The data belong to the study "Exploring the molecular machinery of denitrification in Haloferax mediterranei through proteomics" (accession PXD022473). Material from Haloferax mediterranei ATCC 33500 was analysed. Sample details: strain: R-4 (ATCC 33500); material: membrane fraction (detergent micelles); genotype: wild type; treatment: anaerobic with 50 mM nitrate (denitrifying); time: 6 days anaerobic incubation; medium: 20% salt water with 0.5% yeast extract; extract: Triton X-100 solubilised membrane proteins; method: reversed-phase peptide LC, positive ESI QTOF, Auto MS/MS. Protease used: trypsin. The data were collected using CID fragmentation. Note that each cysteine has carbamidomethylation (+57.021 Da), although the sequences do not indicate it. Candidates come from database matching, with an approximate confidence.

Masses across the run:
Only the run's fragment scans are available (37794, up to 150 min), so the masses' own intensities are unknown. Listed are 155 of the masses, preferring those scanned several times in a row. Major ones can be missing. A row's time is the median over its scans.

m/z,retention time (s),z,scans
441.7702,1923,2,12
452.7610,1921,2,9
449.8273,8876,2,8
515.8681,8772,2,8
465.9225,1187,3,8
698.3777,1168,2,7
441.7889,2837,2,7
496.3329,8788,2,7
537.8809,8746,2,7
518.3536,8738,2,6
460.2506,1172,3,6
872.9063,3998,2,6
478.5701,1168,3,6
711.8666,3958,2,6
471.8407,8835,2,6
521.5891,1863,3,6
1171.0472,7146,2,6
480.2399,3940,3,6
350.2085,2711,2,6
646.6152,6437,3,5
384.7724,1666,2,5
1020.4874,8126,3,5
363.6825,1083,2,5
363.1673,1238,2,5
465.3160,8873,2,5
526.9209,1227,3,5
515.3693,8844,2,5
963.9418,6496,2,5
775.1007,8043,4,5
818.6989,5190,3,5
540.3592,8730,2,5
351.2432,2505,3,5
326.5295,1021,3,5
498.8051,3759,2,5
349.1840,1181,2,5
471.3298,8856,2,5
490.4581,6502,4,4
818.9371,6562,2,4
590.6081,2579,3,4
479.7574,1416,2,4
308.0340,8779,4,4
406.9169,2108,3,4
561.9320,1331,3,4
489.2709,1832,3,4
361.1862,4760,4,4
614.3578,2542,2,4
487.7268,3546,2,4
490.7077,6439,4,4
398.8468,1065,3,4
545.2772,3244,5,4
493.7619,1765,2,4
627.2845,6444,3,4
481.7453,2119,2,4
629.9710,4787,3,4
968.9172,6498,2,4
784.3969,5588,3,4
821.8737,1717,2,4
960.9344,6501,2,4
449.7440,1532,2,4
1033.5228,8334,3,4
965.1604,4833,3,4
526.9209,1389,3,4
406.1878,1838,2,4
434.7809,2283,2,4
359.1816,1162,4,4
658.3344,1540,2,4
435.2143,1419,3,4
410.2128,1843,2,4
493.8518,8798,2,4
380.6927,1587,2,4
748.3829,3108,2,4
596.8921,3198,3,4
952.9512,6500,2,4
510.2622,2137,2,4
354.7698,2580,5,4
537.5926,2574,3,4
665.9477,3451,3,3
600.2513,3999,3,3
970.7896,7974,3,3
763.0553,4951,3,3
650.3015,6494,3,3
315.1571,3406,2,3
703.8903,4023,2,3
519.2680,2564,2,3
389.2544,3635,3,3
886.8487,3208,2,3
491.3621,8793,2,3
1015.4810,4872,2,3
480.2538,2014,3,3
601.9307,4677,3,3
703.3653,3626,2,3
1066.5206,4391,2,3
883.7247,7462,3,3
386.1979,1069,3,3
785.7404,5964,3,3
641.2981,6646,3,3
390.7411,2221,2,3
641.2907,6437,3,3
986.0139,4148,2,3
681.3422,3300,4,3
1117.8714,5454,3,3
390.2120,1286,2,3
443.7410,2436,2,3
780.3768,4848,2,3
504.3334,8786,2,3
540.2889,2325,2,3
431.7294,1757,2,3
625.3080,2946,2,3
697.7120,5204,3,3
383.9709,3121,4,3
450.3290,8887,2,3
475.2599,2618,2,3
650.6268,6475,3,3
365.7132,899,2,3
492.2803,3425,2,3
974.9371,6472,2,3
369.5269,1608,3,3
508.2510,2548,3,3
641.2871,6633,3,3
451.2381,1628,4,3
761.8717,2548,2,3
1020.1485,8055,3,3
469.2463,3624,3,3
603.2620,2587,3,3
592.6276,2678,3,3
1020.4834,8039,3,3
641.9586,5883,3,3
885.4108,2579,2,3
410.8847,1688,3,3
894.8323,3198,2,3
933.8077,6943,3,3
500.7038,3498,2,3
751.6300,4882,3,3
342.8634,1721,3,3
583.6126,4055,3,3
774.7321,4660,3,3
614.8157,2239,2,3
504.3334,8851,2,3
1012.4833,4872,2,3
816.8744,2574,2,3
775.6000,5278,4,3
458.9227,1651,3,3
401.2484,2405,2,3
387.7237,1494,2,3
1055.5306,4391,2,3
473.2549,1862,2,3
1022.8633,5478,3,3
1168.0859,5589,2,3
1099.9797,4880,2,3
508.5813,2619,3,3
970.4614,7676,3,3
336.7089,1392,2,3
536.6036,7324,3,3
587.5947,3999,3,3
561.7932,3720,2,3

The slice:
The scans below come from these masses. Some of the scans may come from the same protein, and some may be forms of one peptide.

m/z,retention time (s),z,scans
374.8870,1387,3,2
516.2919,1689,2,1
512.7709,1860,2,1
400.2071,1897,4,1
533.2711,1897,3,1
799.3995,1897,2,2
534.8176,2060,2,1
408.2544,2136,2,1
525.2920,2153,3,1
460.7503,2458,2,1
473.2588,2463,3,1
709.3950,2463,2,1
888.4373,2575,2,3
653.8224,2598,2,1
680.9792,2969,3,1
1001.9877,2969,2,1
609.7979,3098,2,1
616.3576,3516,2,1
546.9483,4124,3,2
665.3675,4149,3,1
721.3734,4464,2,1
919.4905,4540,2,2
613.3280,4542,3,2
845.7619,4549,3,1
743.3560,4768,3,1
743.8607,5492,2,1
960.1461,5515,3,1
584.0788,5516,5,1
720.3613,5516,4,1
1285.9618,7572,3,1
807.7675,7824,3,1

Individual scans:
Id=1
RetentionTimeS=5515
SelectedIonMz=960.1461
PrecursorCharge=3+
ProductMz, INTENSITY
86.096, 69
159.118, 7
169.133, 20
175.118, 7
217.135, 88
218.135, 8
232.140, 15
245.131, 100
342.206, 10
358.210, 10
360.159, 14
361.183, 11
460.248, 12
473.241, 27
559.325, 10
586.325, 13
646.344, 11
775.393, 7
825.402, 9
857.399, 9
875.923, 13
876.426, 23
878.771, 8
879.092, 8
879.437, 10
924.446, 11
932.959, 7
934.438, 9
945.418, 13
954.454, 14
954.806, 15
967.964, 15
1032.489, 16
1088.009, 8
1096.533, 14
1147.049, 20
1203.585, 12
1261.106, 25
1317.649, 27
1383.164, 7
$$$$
Peptide call: IMIDLTQEAITGHTYDSLTESVVEGR (prob. 0.99)
Source protein: Small ribosomal subunit protein eS1 (rps3AR, I3R3R3)
Labelled peaks: 86.096 [L/I immonium], 175.118 [y_1], 217.135 [a_2], 232.140 [y_2], 245.131 [b_2], 358.210 [b_3], 360.159 [MID internal], 361.183 [y_3], 460.248 [y_4], 473.241 [b_4], 559.325 [y_5], 586.325 [b_5], 646.344 [y_6], 775.393 [y_7], 825.402 [y_15^2+], 875.923 [y_16^2+], 876.426 [y_8], 878.771 [y_24^3+], 954.454 [prec-17^3+], 967.964 [y_18^2+], 1032.489 [y_19^2+], 1088.009 [y_20-17^2+], 1096.533 [y_20^2+], 1147.049 [y_21^2+], 1203.585 [y_22^2+], 1261.106 [y_23^2+], 1317.649 [y_24^2+], 1383.164 [y_25^2+]

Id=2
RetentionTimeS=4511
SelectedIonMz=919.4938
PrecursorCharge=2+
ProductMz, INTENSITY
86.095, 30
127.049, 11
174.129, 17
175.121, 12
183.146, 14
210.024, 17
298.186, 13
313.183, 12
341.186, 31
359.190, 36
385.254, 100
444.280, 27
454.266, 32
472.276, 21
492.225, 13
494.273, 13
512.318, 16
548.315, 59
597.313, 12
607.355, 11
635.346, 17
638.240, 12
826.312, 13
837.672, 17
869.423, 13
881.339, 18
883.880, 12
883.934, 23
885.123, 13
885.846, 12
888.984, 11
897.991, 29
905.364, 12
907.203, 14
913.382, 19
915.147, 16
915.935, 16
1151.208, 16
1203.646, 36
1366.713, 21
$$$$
Peptide call: LSSAIYGDAK(carb)QIYPLR (prob. 0.40)
Source protein: Small ribosomal subunit protein eS1 (rps3AR, I3R3R3), if the peptide is right
Labelled peaks: 86.095 [L/I immonium], 175.121 [y_1], 341.186 [b_4-18], 359.190 [b_4], 385.254 [y_3], 444.280 [a_5], 454.266 [b_5-18], 472.276 [b_5], 548.315 [y_4], 635.346 [b_6], 1203.646 [y_10], 1366.713 [y_11]

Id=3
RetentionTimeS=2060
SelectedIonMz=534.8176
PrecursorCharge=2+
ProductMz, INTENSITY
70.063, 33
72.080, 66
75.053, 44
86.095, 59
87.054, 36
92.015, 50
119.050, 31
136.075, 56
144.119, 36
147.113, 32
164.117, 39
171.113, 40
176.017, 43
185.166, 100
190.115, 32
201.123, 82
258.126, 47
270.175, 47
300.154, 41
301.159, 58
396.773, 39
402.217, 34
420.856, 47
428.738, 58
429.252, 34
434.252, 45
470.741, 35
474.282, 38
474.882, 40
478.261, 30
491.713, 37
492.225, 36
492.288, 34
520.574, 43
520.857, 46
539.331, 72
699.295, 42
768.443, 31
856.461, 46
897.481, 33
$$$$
Peptide call: IVAAHVPAYK (prob. 0.90)
Source protein: Diphosphomevalonate decarboxylase (dmd, I3R4N4)
Labelled peaks: 70.063 [P immonium], 72.080 [V immonium], 86.095 [L/I immonium], 136.075 [Y immonium], 147.113 [y_1], 185.166 [a_2], 428.738 [y_8^2+], 474.282 [b_5-18], 478.261 [y_4], 492.288 [b_5], 856.461 [y_8]

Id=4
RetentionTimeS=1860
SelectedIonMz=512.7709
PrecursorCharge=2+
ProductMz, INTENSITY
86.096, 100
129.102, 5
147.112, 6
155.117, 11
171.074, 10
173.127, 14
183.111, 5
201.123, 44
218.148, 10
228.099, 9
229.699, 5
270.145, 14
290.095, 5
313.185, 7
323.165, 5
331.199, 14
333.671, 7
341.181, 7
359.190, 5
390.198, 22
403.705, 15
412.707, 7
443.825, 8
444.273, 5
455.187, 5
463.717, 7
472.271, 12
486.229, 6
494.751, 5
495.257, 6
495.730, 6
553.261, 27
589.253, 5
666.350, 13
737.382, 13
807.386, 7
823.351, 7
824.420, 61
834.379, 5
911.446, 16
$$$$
Peptide call: LSSAIYGDAK (prob. 0.99)
Source protein: Small ribosomal subunit protein eS1 (rps3AR, I3R3R3)
Labelled peaks: 86.096 [L/I immonium], 129.102 [y_1-18], 147.112 [y_1], 173.127 [a_2], 183.111 [b_2-18], 201.123 [b_2], 218.148 [y_2], 270.145 [b_3-18], 331.199 [a_4], 333.671 [y_6^2+], 341.181 [b_4-18], 359.190 [b_4], 390.198 [y_4], 403.705 [y_8-18^2+], 412.707 [y_8^2+], 472.271 [b_5], 553.261 [y_5], 666.350 [y_6], 737.382 [y_7], 807.386 [b_8], 824.420 [y_8], 911.446 [y_9]

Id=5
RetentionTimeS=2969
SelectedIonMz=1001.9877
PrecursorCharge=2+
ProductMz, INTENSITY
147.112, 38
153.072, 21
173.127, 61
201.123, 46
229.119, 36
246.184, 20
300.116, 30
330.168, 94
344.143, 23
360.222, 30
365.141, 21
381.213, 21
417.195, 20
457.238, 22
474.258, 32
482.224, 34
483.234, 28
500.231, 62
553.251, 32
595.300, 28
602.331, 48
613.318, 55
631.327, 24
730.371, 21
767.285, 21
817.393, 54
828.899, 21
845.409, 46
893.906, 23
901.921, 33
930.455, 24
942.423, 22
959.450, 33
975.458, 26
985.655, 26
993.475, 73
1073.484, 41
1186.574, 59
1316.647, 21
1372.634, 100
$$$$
Peptide call: TVESTLGELNNDQGANNVK (prob. 0.99)
Source protein: Small ribosomal subunit protein eS1 (rps3AR, I3R3R3)
Labelled peaks: 147.112 [y_1], 173.127 [a_2], 201.123 [b_2], 229.119 [VE internal], 246.184 [y_2], 330.168 [b_3], 360.222 [y_3], 417.195 [b_4], 457.238 [y_4-17], 474.258 [y_4], 500.231 [b_5-18], 602.331 [y_6], 613.318 [b_6-18], 631.327 [b_6], 730.371 [y_7], 817.393 [b_8], 828.899 [y_16-17^2+], 845.409 [y_8], 901.921 [y_17^2+], 930.455 [b_9], 942.423 [y_9-17], 959.450 [y_9], 993.475 [prec-17^2+], 1073.484 [y_10], 1186.574 [y_11], 1372.634 [y_13]

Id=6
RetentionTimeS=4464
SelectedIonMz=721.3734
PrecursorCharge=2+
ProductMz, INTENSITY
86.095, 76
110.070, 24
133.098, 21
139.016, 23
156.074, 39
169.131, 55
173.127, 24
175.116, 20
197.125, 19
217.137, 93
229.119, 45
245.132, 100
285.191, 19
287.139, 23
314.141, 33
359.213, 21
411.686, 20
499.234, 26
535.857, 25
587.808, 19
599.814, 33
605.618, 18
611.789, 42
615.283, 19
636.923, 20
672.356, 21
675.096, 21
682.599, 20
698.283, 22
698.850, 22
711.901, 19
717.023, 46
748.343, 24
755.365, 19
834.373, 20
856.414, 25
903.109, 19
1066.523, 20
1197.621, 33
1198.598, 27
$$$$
Peptide call: IMIDLTQEAITGH (prob. 0.65)
Source protein: Small ribosomal subunit protein eS1 (rps3AR, I3R3R3), if the peptide is right
Labelled peaks: 86.095 [L/I immonium], 110.070 [H immonium], 156.074 [y_1], 217.137 [a_2], 245.132 [b_2], 314.141 [y_3], 755.365 [y_7], 856.414 [y_8], 1066.523 [y_10-18], 1197.621 [y_11]

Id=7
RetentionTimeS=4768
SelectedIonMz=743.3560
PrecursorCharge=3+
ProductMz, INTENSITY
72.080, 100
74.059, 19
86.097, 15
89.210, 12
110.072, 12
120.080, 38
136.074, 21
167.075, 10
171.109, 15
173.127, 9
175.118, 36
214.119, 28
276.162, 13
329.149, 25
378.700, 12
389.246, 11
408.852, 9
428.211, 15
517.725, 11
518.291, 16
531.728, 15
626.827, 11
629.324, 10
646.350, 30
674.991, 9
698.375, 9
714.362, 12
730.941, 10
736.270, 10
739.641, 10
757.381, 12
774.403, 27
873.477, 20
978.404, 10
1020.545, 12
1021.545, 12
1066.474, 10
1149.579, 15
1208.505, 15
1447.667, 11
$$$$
Peptide call: VNDVGGDSAYTEFVQQELTR (prob. 0.99)
Source protein: Small ribosomal subunit protein eS1 (rps3AR, I3R3R3)
Labelled peaks: 72.080 [V immonium], 74.059 [T immonium], 86.097 [L/I immonium], 120.080 [F immonium], 136.074 [Y immonium], 175.118 [y_1], 214.119 [b_2], 276.162 [y_2], 329.149 [b_3], 378.700 [y_6-18^2+], 389.246 [y_3], 428.211 [b_4], 518.291 [y_4], 629.324 [y_5-17], 646.350 [y_5], 757.381 [y_6-17], 774.403 [y_6], 873.477 [y_7], 978.404 [b_10], 1020.545 [y_8], 1021.545 [y_8 isotope], 1149.579 [y_9], 1208.505 [b_12]

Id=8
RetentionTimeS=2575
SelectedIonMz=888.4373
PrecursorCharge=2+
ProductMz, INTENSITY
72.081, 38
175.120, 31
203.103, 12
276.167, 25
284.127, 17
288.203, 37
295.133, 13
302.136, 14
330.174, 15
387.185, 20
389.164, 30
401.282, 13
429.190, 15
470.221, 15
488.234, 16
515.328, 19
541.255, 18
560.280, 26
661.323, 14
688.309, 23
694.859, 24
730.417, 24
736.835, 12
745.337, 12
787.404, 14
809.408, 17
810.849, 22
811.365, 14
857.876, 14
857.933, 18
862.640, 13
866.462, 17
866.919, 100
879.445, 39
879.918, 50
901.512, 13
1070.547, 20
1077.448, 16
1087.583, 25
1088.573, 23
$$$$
Peptide call: ASVTENRVYEEEPPR (prob. 0.30)
Source protein: Uncharacterized protein (HFX_1087, I3R3J3), if the peptide is right
Labelled peaks: 72.081 [V immonium], 175.120 [y_1], 470.221 [b_5-18], 488.234 [b_5], 809.408 [y_13^2+], 879.918 [prec-17^2+]

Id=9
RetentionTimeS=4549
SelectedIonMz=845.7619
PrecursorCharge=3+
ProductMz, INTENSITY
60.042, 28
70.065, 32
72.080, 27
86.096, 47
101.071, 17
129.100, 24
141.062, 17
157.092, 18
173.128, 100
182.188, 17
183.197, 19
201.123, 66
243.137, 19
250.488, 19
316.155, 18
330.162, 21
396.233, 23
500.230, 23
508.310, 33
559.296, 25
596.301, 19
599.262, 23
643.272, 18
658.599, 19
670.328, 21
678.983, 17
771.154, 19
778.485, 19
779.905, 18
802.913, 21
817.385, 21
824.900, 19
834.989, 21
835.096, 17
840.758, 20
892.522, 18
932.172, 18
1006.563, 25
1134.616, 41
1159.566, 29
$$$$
Peptide call: TVESTLGELNNDQGANNVK(carb)LTFK (prob. 0.40)
Source protein: Small ribosomal subunit protein eS1 (rps3AR, I3R3R3), if the peptide is right
Labelled peaks: 72.080 [V immonium], 86.096 [L/I immonium], 101.071 [Q immonium], 129.100 [y_1-18], 173.128 [a_2], 201.123 [b_2], 330.162 [b_3], 500.230 [b_5-18], 508.310 [y_4], 559.296 [y_10-17^2+], 670.328 [b_7-18], 778.485 [y_6], 817.385 [b_8], 892.522 [y_7], 1006.563 [y_8], 1134.616 [y_10], 1159.566 [y_21-17^2+]

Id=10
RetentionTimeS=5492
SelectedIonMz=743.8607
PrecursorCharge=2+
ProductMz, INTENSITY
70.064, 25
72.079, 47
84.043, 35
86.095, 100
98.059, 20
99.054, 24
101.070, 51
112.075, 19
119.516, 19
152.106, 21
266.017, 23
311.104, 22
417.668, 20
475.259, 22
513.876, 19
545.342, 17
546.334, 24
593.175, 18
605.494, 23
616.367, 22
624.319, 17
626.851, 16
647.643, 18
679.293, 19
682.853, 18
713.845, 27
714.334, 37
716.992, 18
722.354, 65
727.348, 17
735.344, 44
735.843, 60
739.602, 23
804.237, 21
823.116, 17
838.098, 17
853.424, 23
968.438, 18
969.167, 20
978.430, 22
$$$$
Peptide call: unassigned

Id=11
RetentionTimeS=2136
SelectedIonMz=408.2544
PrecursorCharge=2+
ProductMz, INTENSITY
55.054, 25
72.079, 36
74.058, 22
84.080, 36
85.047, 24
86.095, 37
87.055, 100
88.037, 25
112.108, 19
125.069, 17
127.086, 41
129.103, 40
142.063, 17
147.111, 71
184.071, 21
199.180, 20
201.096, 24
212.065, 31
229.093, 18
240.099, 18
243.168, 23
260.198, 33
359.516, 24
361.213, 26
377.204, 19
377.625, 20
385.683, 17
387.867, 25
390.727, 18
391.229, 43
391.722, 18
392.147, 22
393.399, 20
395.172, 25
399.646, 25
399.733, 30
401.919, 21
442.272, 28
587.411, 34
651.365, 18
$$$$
Peptide call: NNTLIIK (prob. 0.90)
Source protein: Uncharacterized protein (HFX_1087, I3R3J3)
Labelled peaks: 84.080 [K-17 immonium], 86.095 [L/I immonium], 87.055 [a_1], 129.103 [y_1-18], 147.111 [y_1], 201.096 [a_2], 212.065 [b_2-17], 229.093 [b_2], 243.168 [y_2-17], 260.198 [y_2], 399.733 [prec-17^2+], 587.411 [y_5]

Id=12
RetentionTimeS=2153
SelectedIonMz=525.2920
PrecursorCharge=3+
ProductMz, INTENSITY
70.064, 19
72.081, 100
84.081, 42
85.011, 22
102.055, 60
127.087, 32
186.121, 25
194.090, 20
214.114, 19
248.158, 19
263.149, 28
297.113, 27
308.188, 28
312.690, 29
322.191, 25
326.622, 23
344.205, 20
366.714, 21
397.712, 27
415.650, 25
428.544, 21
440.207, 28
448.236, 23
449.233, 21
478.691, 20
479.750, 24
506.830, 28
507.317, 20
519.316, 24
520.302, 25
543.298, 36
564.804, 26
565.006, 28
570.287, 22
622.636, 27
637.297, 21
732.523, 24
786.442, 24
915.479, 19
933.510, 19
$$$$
Peptide call: unassigned

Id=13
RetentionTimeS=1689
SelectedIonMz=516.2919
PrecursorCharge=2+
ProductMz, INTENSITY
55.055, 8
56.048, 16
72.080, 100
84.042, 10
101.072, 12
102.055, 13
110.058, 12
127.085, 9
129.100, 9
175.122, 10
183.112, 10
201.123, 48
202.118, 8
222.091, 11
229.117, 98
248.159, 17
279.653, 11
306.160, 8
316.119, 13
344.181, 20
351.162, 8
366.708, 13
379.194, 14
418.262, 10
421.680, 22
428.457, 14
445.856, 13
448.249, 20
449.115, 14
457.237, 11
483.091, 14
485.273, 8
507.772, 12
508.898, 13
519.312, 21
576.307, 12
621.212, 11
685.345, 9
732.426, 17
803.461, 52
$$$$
Peptide call: VEANVTAVTK (prob. 0.99)
Source protein: Small ribosomal subunit protein eS1 (rps3AR, I3R3R3)
Labelled peaks: 72.080 [V immonium], 102.055 [E immonium], 201.123 [a_2], 229.117 [b_2], 248.159 [y_2], 366.708 [y_7^2+], 418.262 [y_4], 507.772 [prec-17^2+], 519.312 [y_5], 685.345 [b_7], 732.426 [y_7], 803.461 [y_8]

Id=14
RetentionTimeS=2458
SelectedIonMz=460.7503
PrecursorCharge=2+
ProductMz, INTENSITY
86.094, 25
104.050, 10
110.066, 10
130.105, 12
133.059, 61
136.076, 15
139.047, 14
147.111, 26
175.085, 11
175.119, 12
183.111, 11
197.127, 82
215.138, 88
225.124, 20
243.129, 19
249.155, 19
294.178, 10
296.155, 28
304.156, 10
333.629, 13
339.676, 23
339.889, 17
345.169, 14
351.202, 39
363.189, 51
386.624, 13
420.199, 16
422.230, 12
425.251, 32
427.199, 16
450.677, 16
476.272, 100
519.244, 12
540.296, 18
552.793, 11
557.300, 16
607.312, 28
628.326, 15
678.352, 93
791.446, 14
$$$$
Peptide call: EIAMLSEK (prob. 0.90)
Source protein: Uncharacterized protein (HFX_1087, I3R3J3)
Labelled peaks: 86.094 [L/I immonium], 147.111 [y_1], 215.138 [a_2], 225.124 [b_2-18], 243.129 [b_2], 296.155 [b_3-18], 304.156 [y_5^2+], 339.676 [y_6^2+], 363.189 [y_3], 427.199 [b_4-18], 476.272 [y_4], 607.312 [y_5], 678.352 [y_6], 791.446 [y_7]

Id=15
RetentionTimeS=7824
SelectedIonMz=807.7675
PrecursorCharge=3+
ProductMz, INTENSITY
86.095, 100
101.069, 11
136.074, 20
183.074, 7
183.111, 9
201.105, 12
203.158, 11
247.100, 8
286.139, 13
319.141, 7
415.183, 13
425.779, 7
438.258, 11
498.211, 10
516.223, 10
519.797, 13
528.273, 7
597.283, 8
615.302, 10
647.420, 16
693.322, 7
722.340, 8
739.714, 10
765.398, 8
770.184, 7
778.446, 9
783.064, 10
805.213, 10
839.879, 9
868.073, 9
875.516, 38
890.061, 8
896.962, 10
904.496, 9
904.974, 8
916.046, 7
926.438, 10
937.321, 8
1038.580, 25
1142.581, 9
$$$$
Peptide call: GDLETVLQNTALQYPMFLVLR (prob. 0.90)
Source protein: Uncharacterized protein (HFX_1087, I3R3J3)
Labelled peaks: 86.095 [L/I immonium], 101.069 [Q immonium], 136.074 [Y immonium], 286.139 [b_3], 415.183 [b_4], 438.258 [y_7^2+], 498.211 [b_5-18], 516.223 [b_5], 519.797 [y_8^2+], 597.283 [b_6-18], 615.302 [b_6], 647.420 [y_5], 875.516 [y_7], 1038.580 [y_8], 1142.581 [b_11]

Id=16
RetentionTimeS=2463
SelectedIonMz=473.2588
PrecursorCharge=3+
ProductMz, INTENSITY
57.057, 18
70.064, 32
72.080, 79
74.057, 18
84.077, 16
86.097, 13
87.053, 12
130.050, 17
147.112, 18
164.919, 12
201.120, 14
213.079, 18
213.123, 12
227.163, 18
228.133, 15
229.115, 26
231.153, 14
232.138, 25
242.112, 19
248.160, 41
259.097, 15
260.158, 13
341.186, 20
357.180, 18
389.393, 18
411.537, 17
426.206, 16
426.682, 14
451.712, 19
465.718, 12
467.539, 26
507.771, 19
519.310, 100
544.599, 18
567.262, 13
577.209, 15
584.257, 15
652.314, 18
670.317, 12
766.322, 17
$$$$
Peptide call: not identified

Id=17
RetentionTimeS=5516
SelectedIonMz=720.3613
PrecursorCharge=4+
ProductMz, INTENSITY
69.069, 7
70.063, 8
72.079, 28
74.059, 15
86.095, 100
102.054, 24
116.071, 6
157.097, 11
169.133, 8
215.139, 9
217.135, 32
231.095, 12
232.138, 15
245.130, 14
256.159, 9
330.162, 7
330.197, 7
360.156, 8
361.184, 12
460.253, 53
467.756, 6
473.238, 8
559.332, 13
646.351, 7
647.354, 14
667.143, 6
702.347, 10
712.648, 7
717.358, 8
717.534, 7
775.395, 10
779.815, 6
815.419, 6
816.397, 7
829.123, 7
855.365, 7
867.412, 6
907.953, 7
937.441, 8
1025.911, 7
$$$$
The same neutral mass as scan 1, at another charge and at about the same time. Recurring here: scan 1's b_2, b_4, y_2, y_3, y_4, y_6 and y_7.
Peptide call: IMIDLTQEAITGHTYDSLTESVVEGR (prob. 0.90)
Source protein: Small ribosomal subunit protein eS1 (rps3AR, I3R3R3)
Labelled peaks: 72.079 [V immonium], 74.059 [T immonium], 86.095 [L/I immonium], 102.054 [E immonium], 215.139 [LT internal], 217.135 [a_2], 231.095 [TE internal], 232.138 [y_2], 245.130 [b_2], 330.162 [DLT internal], 360.156 [MID internal], 361.184 [y_3], 460.253 [y_4], 473.238 [b_4], 646.351 [y_6], 775.395 [y_7], 815.419 [b_7], 816.397 [y_15-18^2+], 867.412 [y_16-17^2+]

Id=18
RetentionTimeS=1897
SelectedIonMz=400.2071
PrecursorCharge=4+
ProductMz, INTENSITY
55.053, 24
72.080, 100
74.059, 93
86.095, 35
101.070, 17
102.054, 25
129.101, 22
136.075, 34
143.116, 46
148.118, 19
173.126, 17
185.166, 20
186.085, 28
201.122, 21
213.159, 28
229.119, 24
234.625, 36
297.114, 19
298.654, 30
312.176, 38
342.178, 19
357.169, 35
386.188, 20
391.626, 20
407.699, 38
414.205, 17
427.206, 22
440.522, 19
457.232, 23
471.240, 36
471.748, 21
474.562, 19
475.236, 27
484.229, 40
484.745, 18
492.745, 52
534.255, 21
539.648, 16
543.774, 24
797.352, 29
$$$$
Peptide call: VEANVTAVTK(carb)DDHR (prob. 0.90)
Source protein: Small ribosomal subunit protein eS1 (rps3AR, I3R3R3)
Labelled peaks: 72.080 [V immonium], 74.059 [T immonium], 201.122 [a_2], 229.119 [b_2], 312.176 [y_2], 357.169 [y_5^2+], 407.699 [y_6^2+], 414.205 [b_4], 427.206 [y_3], 457.232 [y_7^2+], 475.236 [b_13^3+], 484.229 [y_8-17^2+], 492.745 [y_8^2+], 534.255 [y_9-18^2+], 797.352 [y_6-17]

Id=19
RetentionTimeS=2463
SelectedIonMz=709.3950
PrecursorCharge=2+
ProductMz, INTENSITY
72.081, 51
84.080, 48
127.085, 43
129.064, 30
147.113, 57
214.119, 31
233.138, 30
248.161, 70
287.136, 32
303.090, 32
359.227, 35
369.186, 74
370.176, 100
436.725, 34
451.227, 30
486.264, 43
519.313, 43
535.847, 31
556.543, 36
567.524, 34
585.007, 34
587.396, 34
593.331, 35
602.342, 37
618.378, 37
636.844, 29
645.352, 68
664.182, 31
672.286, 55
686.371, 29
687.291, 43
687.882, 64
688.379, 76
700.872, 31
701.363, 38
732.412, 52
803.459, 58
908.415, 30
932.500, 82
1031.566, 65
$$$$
Against scan 13, the neutral mass is about 386.21 Da heavier. The peaks in common include that scan's y_2, y_5, y_7 and y_8.
Peptide call: GASK(carb)VEANVTAVTK (prob. 0.90)
Source protein: Small ribosomal subunit protein eS1 (rps3AR, I3R3R3)
Labelled peaks: 72.081 [V immonium], 84.080 [K-17 immonium], 129.064 [b_2], 147.113 [y_1], 214.119 [NV internal], 248.161 [y_2], 369.186 [b_4-18], 486.264 [b_5], 519.313 [y_5], 593.331 [y_11-17^2+], 618.378 [y_6], 636.844 [y_12-17^2+], 645.352 [y_12^2+], 700.872 [prec-17^2+], 732.412 [y_7], 803.459 [y_8], 932.500 [y_9], 1031.566 [y_10]

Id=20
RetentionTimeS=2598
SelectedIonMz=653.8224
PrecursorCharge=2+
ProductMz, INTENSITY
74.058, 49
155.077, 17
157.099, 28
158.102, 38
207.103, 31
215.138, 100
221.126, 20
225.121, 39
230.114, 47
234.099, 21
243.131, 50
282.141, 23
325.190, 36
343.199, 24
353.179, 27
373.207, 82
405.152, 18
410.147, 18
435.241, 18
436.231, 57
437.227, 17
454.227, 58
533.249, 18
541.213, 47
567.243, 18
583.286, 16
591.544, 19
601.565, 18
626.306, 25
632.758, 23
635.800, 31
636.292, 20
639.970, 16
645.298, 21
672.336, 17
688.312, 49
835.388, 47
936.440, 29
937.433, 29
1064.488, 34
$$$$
Peptide call: ELGATFADEPEK (prob. 0.90)
Source protein: Small ribosomal subunit protein eS1 (rps3AR, I3R3R3)
Labelled peaks: 215.138 [a_2], 225.121 [b_2-18], 230.114 [GAT internal], 243.131 [b_2], 282.141 [b_3-18], 343.199 [LGAT internal], 353.179 [b_4-18], 373.207 [y_3], 454.227 [b_5-18], 645.298 [prec-17^2+], 672.336 [b_7-18], 688.312 [y_6], 835.388 [y_7], 936.440 [y_8], 1064.488 [y_10]

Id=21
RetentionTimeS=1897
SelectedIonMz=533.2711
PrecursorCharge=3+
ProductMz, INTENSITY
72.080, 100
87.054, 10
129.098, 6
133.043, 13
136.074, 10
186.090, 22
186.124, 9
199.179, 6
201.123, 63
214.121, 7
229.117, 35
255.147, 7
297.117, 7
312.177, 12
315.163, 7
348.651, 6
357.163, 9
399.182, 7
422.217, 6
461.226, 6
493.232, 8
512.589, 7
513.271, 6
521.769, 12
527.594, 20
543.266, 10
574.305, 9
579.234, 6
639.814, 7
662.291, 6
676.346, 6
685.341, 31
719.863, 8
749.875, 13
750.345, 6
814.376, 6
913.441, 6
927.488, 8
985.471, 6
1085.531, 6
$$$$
The same neutral mass as scan 18, in a different charge state and at about the same time. Shared peaks include scan 18's b_2, y_2 and y_5^2+.
Peptide call: VEANVTAVTK(carb)DDHR (prob. 0.80)
Source protein: Small ribosomal subunit protein eS1 (rps3AR, I3R3R3), if the peptide is right
Labelled peaks: 72.080 [V immonium], 87.054 [N immonium], 201.123 [a_2], 229.117 [b_2], 312.177 [y_2], 315.163 [NVT internal], 348.651 [y_5-17^2+], 357.163 [y_5^2+], 399.182 [y_6-17^2+], 513.271 [b_5], 527.594 [prec-17^3+], 543.266 [y_9^2+], 676.346 [y_12-18^2+], 685.341 [b_7], 749.875 [y_13^2+], 814.376 [y_6], 913.441 [y_7], 1085.531 [y_9]

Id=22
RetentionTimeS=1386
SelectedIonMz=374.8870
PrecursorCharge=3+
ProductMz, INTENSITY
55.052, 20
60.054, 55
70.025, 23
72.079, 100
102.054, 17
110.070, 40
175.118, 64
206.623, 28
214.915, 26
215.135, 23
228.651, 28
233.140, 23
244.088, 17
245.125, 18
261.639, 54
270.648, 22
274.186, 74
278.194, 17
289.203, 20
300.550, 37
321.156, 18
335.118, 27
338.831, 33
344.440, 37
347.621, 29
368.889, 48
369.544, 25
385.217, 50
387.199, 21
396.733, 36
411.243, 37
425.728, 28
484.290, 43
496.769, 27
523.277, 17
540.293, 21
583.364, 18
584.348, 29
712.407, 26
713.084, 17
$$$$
Peptide call: IRDVVEHVR (prob. 0.99)
Source protein: Diphosphomevalonate decarboxylase (dmd, I3R4N4)
Labelled peaks: 72.079 [V immonium], 102.054 [E immonium], 110.070 [H immonium], 175.118 [y_1], 261.639 [y_4-18^2+], 270.648 [y_4^2+], 274.186 [y_2], 385.217 [b_3], 411.243 [y_3], 484.290 [b_4], 496.769 [y_8-17^2+], 540.293 [y_4], 583.364 [b_5], 712.407 [b_6]

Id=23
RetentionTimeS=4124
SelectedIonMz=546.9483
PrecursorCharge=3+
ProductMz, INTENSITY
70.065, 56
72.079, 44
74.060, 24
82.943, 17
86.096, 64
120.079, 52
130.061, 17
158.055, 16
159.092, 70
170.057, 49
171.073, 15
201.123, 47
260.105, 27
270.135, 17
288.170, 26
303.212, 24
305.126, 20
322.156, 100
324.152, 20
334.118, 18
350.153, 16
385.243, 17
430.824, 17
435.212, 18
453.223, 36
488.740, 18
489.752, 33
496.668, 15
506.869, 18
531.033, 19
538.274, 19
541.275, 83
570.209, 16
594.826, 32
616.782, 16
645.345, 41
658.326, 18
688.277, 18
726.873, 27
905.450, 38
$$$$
Peptide call: WYTVIAPENFDRK (prob. 0.99)
Source protein: Small ribosomal subunit protein eS1 (rps3AR, I3R3R3)
Labelled peaks: 70.065 [P immonium], 72.079 [V immonium], 74.060 [y_1^2+], 86.096 [L/I immonium], 120.079 [F immonium], 159.092 [W immonium], 201.123 [TV internal], 303.212 [y_2], 322.156 [a_2], 350.153 [b_2], 385.243 [TVIA internal], 453.223 [y_7^2+], 488.740 [y_8^2+], 541.275 [prec-17^3+], 594.826 [y_10^2+], 645.345 [y_11^2+], 726.873 [y_12^2+], 905.450 [y_7]

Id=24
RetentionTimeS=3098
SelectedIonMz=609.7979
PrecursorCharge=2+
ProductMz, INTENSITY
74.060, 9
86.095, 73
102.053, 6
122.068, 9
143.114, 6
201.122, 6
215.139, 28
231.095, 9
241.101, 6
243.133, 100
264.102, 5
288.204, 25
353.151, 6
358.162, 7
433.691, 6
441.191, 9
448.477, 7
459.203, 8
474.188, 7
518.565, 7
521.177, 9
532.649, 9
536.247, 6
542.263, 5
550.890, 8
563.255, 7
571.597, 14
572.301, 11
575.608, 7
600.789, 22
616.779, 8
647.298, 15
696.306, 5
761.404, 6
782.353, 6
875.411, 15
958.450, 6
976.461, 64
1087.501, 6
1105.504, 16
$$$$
Peptide call: IETDLEDDLR (prob. 0.99)
Source protein: Diphosphomevalonate decarboxylase (dmd, I3R4N4)
Labelled peaks: 74.060 [T immonium], 86.095 [L/I immonium], 215.139 [a_2], 243.133 [b_2], 288.204 [y_2], 358.162 [DLE internal], 441.191 [b_4-18], 459.203 [b_4], 572.301 [b_5], 600.789 [prec-18^2+], 647.298 [y_5], 875.411 [y_7], 958.450 [y_8-18], 976.461 [y_8], 1087.501 [y_9-18], 1105.504 [y_9]

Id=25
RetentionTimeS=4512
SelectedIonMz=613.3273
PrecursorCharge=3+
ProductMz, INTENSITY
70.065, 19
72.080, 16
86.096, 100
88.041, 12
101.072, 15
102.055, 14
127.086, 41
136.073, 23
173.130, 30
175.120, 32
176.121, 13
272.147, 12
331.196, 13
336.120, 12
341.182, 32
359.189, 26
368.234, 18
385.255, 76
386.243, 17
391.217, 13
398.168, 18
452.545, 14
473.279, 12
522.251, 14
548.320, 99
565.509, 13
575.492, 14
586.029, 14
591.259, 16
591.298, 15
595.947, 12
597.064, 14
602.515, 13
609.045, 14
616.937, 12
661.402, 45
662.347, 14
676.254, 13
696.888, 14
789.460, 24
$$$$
Peptide call: LSSAIYGDAK(carb)QIYPLR (prob. 0.40)
Source protein: Small ribosomal subunit protein eS1 (rps3AR, I3R3R3), if the peptide is right
Labelled peaks: 70.065 [P immonium], 86.096 [L/I immonium], 101.072 [Q immonium], 136.073 [Y immonium], 173.130 [a_2], 175.120 [y_1], 331.196 [a_4], 336.120 [YGD internal], 341.182 [b_4-18], 359.189 [b_4], 368.234 [y_3-17], 385.255 [y_3], 548.320 [y_4], 661.402 [y_5], 789.460 [y_6]

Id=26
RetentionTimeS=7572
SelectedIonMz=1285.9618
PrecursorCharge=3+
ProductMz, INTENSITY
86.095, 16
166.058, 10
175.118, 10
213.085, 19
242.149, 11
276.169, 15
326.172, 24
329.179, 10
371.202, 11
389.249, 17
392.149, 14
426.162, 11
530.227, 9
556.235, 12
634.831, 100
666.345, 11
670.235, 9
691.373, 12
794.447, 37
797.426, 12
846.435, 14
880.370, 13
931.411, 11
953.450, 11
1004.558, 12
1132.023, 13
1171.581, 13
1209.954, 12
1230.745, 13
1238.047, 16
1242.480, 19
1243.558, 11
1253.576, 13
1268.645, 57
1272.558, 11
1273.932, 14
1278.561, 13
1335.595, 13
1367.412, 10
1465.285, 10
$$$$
Peptide call: LHSTLELPLEDVMDYFEDDPDLPPEVENVDITR (prob. 0.90)
Source protein: Uncharacterized protein (HFX_1087, I3R3J3)
Labelled peaks: 86.095 [L/I immonium], 175.118 [y_1], 213.085 [DP internal], 276.169 [y_2], 326.172 [PDL internal], 389.249 [y_3], 392.149 [FED internal], 634.831 [y_11^2+], 691.373 [y_12^2+], 794.447 [b_7], 846.435 [y_7], 1004.558 [b_9], 1132.023 [b_19^2+], 1171.581 [y_10], 1238.047 [b_21^2+], 1268.645 [y_11]

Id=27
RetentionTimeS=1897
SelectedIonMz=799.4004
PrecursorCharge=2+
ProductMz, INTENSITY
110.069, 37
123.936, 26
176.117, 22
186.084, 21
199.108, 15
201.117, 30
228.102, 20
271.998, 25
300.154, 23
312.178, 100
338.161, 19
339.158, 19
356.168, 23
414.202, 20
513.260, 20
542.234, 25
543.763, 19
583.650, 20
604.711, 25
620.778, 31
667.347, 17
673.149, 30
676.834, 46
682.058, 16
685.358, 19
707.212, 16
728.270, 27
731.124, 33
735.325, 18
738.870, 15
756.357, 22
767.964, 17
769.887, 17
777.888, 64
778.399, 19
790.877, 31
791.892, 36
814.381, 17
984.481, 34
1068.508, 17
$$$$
Relative to scan 13, this peptide measures about 566.22 Da heavier. Shared peaks include scan 13's b_7. Moved by the same mass: that scan's y_2 to 814.381 (y_6 here), y_4 to 984.481 (y_8 here).
Peptide call: VEANVTAVTK(carb)DDHR (prob. 0.85)
Source protein: Small ribosomal subunit protein eS1 (rps3AR, I3R3R3)
Labelled peaks: 110.069 [H immonium], 300.154 [b_3], 312.178 [y_2], 414.202 [b_4], 513.260 [b_5], 542.234 [y_4], 667.347 [b_7-18], 676.834 [y_12-17^2+], 685.358 [b_7], 790.877 [prec-17^2+], 814.381 [y_6], 984.481 [y_8], 1068.508 [y_9-17]

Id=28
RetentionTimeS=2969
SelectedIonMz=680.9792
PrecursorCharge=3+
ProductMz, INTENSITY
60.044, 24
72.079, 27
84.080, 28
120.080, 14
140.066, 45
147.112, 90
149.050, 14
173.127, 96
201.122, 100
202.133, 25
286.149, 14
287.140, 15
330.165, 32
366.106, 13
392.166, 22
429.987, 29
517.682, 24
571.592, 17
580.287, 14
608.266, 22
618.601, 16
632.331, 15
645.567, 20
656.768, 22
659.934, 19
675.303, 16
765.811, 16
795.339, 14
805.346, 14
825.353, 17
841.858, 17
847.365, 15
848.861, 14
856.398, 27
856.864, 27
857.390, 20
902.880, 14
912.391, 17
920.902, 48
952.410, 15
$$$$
Peptide call: unassigned

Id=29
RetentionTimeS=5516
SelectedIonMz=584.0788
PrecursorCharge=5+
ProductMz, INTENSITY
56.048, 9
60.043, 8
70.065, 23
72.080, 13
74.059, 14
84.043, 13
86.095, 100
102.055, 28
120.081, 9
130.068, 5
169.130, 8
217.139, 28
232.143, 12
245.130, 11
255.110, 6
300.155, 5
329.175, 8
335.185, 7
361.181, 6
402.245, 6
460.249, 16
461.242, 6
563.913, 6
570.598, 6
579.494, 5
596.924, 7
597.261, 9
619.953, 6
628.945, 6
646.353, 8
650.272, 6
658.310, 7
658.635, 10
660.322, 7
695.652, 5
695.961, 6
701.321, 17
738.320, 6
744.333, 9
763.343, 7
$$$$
Peptide call: IMIDLTQEAITGHTYDSLTESVVEGR plus a calcium ion in place of two protons (+37.947 Da), site not determined (prob. 0.40)
Source protein: Small ribosomal subunit protein eS1 (rps3AR, I3R3R3), if the peptide is right
Labelled peaks: 72.080 [V immonium], 74.059 [T immonium], 84.043 [E-18 immonium], 86.095 [L/I immonium], 102.055 [E immonium], 217.139 [a_2], 232.143 [y_2], 245.130 [b_2], 361.181 [y_3], 460.249 [y_4], 596.924 [y_16^3+], 597.261 [y_16^3+ isotope], 646.353 [y_6], 658.310 [y_18^3+], 701.321 [y_19^3+], 738.320 [y_13-18^2+]

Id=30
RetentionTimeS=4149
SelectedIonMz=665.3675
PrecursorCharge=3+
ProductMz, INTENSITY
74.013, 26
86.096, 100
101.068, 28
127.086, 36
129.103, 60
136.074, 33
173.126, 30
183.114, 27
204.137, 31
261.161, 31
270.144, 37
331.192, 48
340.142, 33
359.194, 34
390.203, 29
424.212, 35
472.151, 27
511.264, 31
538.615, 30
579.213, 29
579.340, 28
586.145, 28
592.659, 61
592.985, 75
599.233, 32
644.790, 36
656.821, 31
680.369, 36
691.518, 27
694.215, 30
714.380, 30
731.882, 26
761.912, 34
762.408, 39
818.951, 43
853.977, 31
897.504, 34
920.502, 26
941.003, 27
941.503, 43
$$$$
Peptide call: LSSAIYGDAK(carb)QIYPLRR (prob. 0.30)
Source protein: Small ribosomal subunit protein eS1 (rps3AR, I3R3R3), if the peptide is right
Labelled peaks: 86.096 [L/I immonium], 136.074 [Y immonium], 173.126 [a_2], 183.114 [b_2-18], 270.144 [b_3-18], 359.194 [b_4], 680.369 [y_11^2+], 761.912 [y_12^2+], 762.408 [y_12^2+ isotope], 853.977 [y_14^2+], 897.504 [y_15^2+], 941.003 [y_16^2+], 941.503 [y_16^2+ isotope]

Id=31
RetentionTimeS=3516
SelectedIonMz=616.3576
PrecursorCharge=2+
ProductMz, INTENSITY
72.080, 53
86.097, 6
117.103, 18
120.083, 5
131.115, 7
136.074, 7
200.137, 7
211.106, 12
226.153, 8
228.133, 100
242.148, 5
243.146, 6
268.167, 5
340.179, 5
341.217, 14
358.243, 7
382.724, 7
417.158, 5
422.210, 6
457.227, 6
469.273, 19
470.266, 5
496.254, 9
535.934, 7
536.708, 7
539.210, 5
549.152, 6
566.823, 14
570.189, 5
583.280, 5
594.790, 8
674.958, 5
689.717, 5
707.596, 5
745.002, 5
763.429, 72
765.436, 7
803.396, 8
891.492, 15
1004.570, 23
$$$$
Peptide call: VQLQPVAFTTK (prob. 0.90)
Source protein: Small ribosomal subunit protein eS1 (rps3AR, I3R3R3)
Labelled peaks: 72.080 [V immonium], 86.097 [L/I immonium], 120.083 [F immonium], 200.137 [a_2], 211.106 [b_2-17], 228.133 [b_2], 242.148 [QL internal], 268.167 [PVA internal], 341.217 [b_3], 469.273 [b_4], 566.823 [y_10^2+], 763.429 [y_7], 891.492 [y_8], 1004.570 [y_9]

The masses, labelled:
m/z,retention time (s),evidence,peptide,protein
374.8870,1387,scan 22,IRDVVEHVR,dmd
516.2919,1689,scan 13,VEANVTAVTK,rps3AR
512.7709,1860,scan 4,LSSAIYGDAK,rps3AR
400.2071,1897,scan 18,VEANVTAVTK(carb)DDHR,rps3AR
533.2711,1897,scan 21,VEANVTAVTK(carb)DDHR (uncertain),"rps3AR, if the peptide is right"
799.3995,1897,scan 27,VEANVTAVTK(carb)DDHR,rps3AR
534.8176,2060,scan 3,IVAAHVPAYK,dmd
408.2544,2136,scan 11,NNTLIIK,Uncharacterized protein (I3R3J3)
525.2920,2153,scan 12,unassigned,-
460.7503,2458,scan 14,EIAMLSEK,Uncharacterized protein (I3R3J3)
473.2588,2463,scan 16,unassigned,-
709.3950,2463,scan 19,GASK(carb)VEANVTAVTK,rps3AR
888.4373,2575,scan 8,ASVTENRVYEEEPPR (only a guess),"Uncharacterized protein (I3R3J3), if the peptide is right"
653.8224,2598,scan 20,ELGATFADEPEK,rps3AR
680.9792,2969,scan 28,unassigned,-
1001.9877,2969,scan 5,TVESTLGELNNDQGANNVK,rps3AR
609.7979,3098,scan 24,IETDLEDDLR,dmd
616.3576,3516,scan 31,VQLQPVAFTTK,rps3AR
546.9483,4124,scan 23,WYTVIAPENFDRK,rps3AR
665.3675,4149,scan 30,LSSAIYGDAK(carb)QIYPLRR (only a guess),"rps3AR, if the peptide is right"
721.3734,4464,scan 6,IMIDLTQEAITGH (uncertain),"rps3AR, if the peptide is right"
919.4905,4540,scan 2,LSSAIYGDAK(carb)QIYPLR (only a guess),"rps3AR, if the peptide is right"
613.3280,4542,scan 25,LSSAIYGDAK(carb)QIYPLR (only a guess),"rps3AR, if the peptide is right"
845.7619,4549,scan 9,TVESTLGELNNDQGANNVK(carb)LTFK (only a guess),"rps3AR, if the peptide is right"
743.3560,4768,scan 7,VNDVGGDSAYTEFVQQELTR,rps3AR
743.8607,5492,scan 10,unassigned,-
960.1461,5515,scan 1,IMIDLTQEAITGHTYDSLTESVVEGR,rps3AR
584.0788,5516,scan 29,IMIDLTQEAITGHTYDSLTESVVEGR + a calcium ion in place of two protons (+37.947 Da) (site open) (only a guess),"rps3AR, if the peptide is right"
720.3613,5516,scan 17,IMIDLTQEAITGHTYDSLTESVVEGR,rps3AR
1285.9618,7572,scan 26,LHSTLELPLEDVMDYFEDDPDLPPEVENVDITR,Uncharacterized protein (I3R3J3)
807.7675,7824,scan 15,GDLETVLQNTALQYPMFLVLR,Uncharacterized protein (I3R3J3)

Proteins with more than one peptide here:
- Scans 1, 4, 5, 7, 13, 17, 18, 19, 20, 23, 27 and 31: 10 peptides of Small ribosomal subunit protein eS1 (rps3AR, I3R3R3). These scans cover residues 15-39, 44-62, 67-86, 96-124 and 137-172 of its 218 residues. Scans 2, 6, 9, 21, 25, 29 and 30 may belong here too.
- Scans 3, 22 and 24: 3 peptides of Diphosphomevalonate decarboxylase (dmd, I3R4N4). These scans cover residues 71-79 and 165-184 of its 324 residues.
- Scans 11, 14, 15 and 26: 4 peptides of Uncharacterized protein (HFX_1087, I3R3J3). These scans cover residues 8-40, 42-48 and 107-135 of its 188 residues. Scan 8 may belong here too.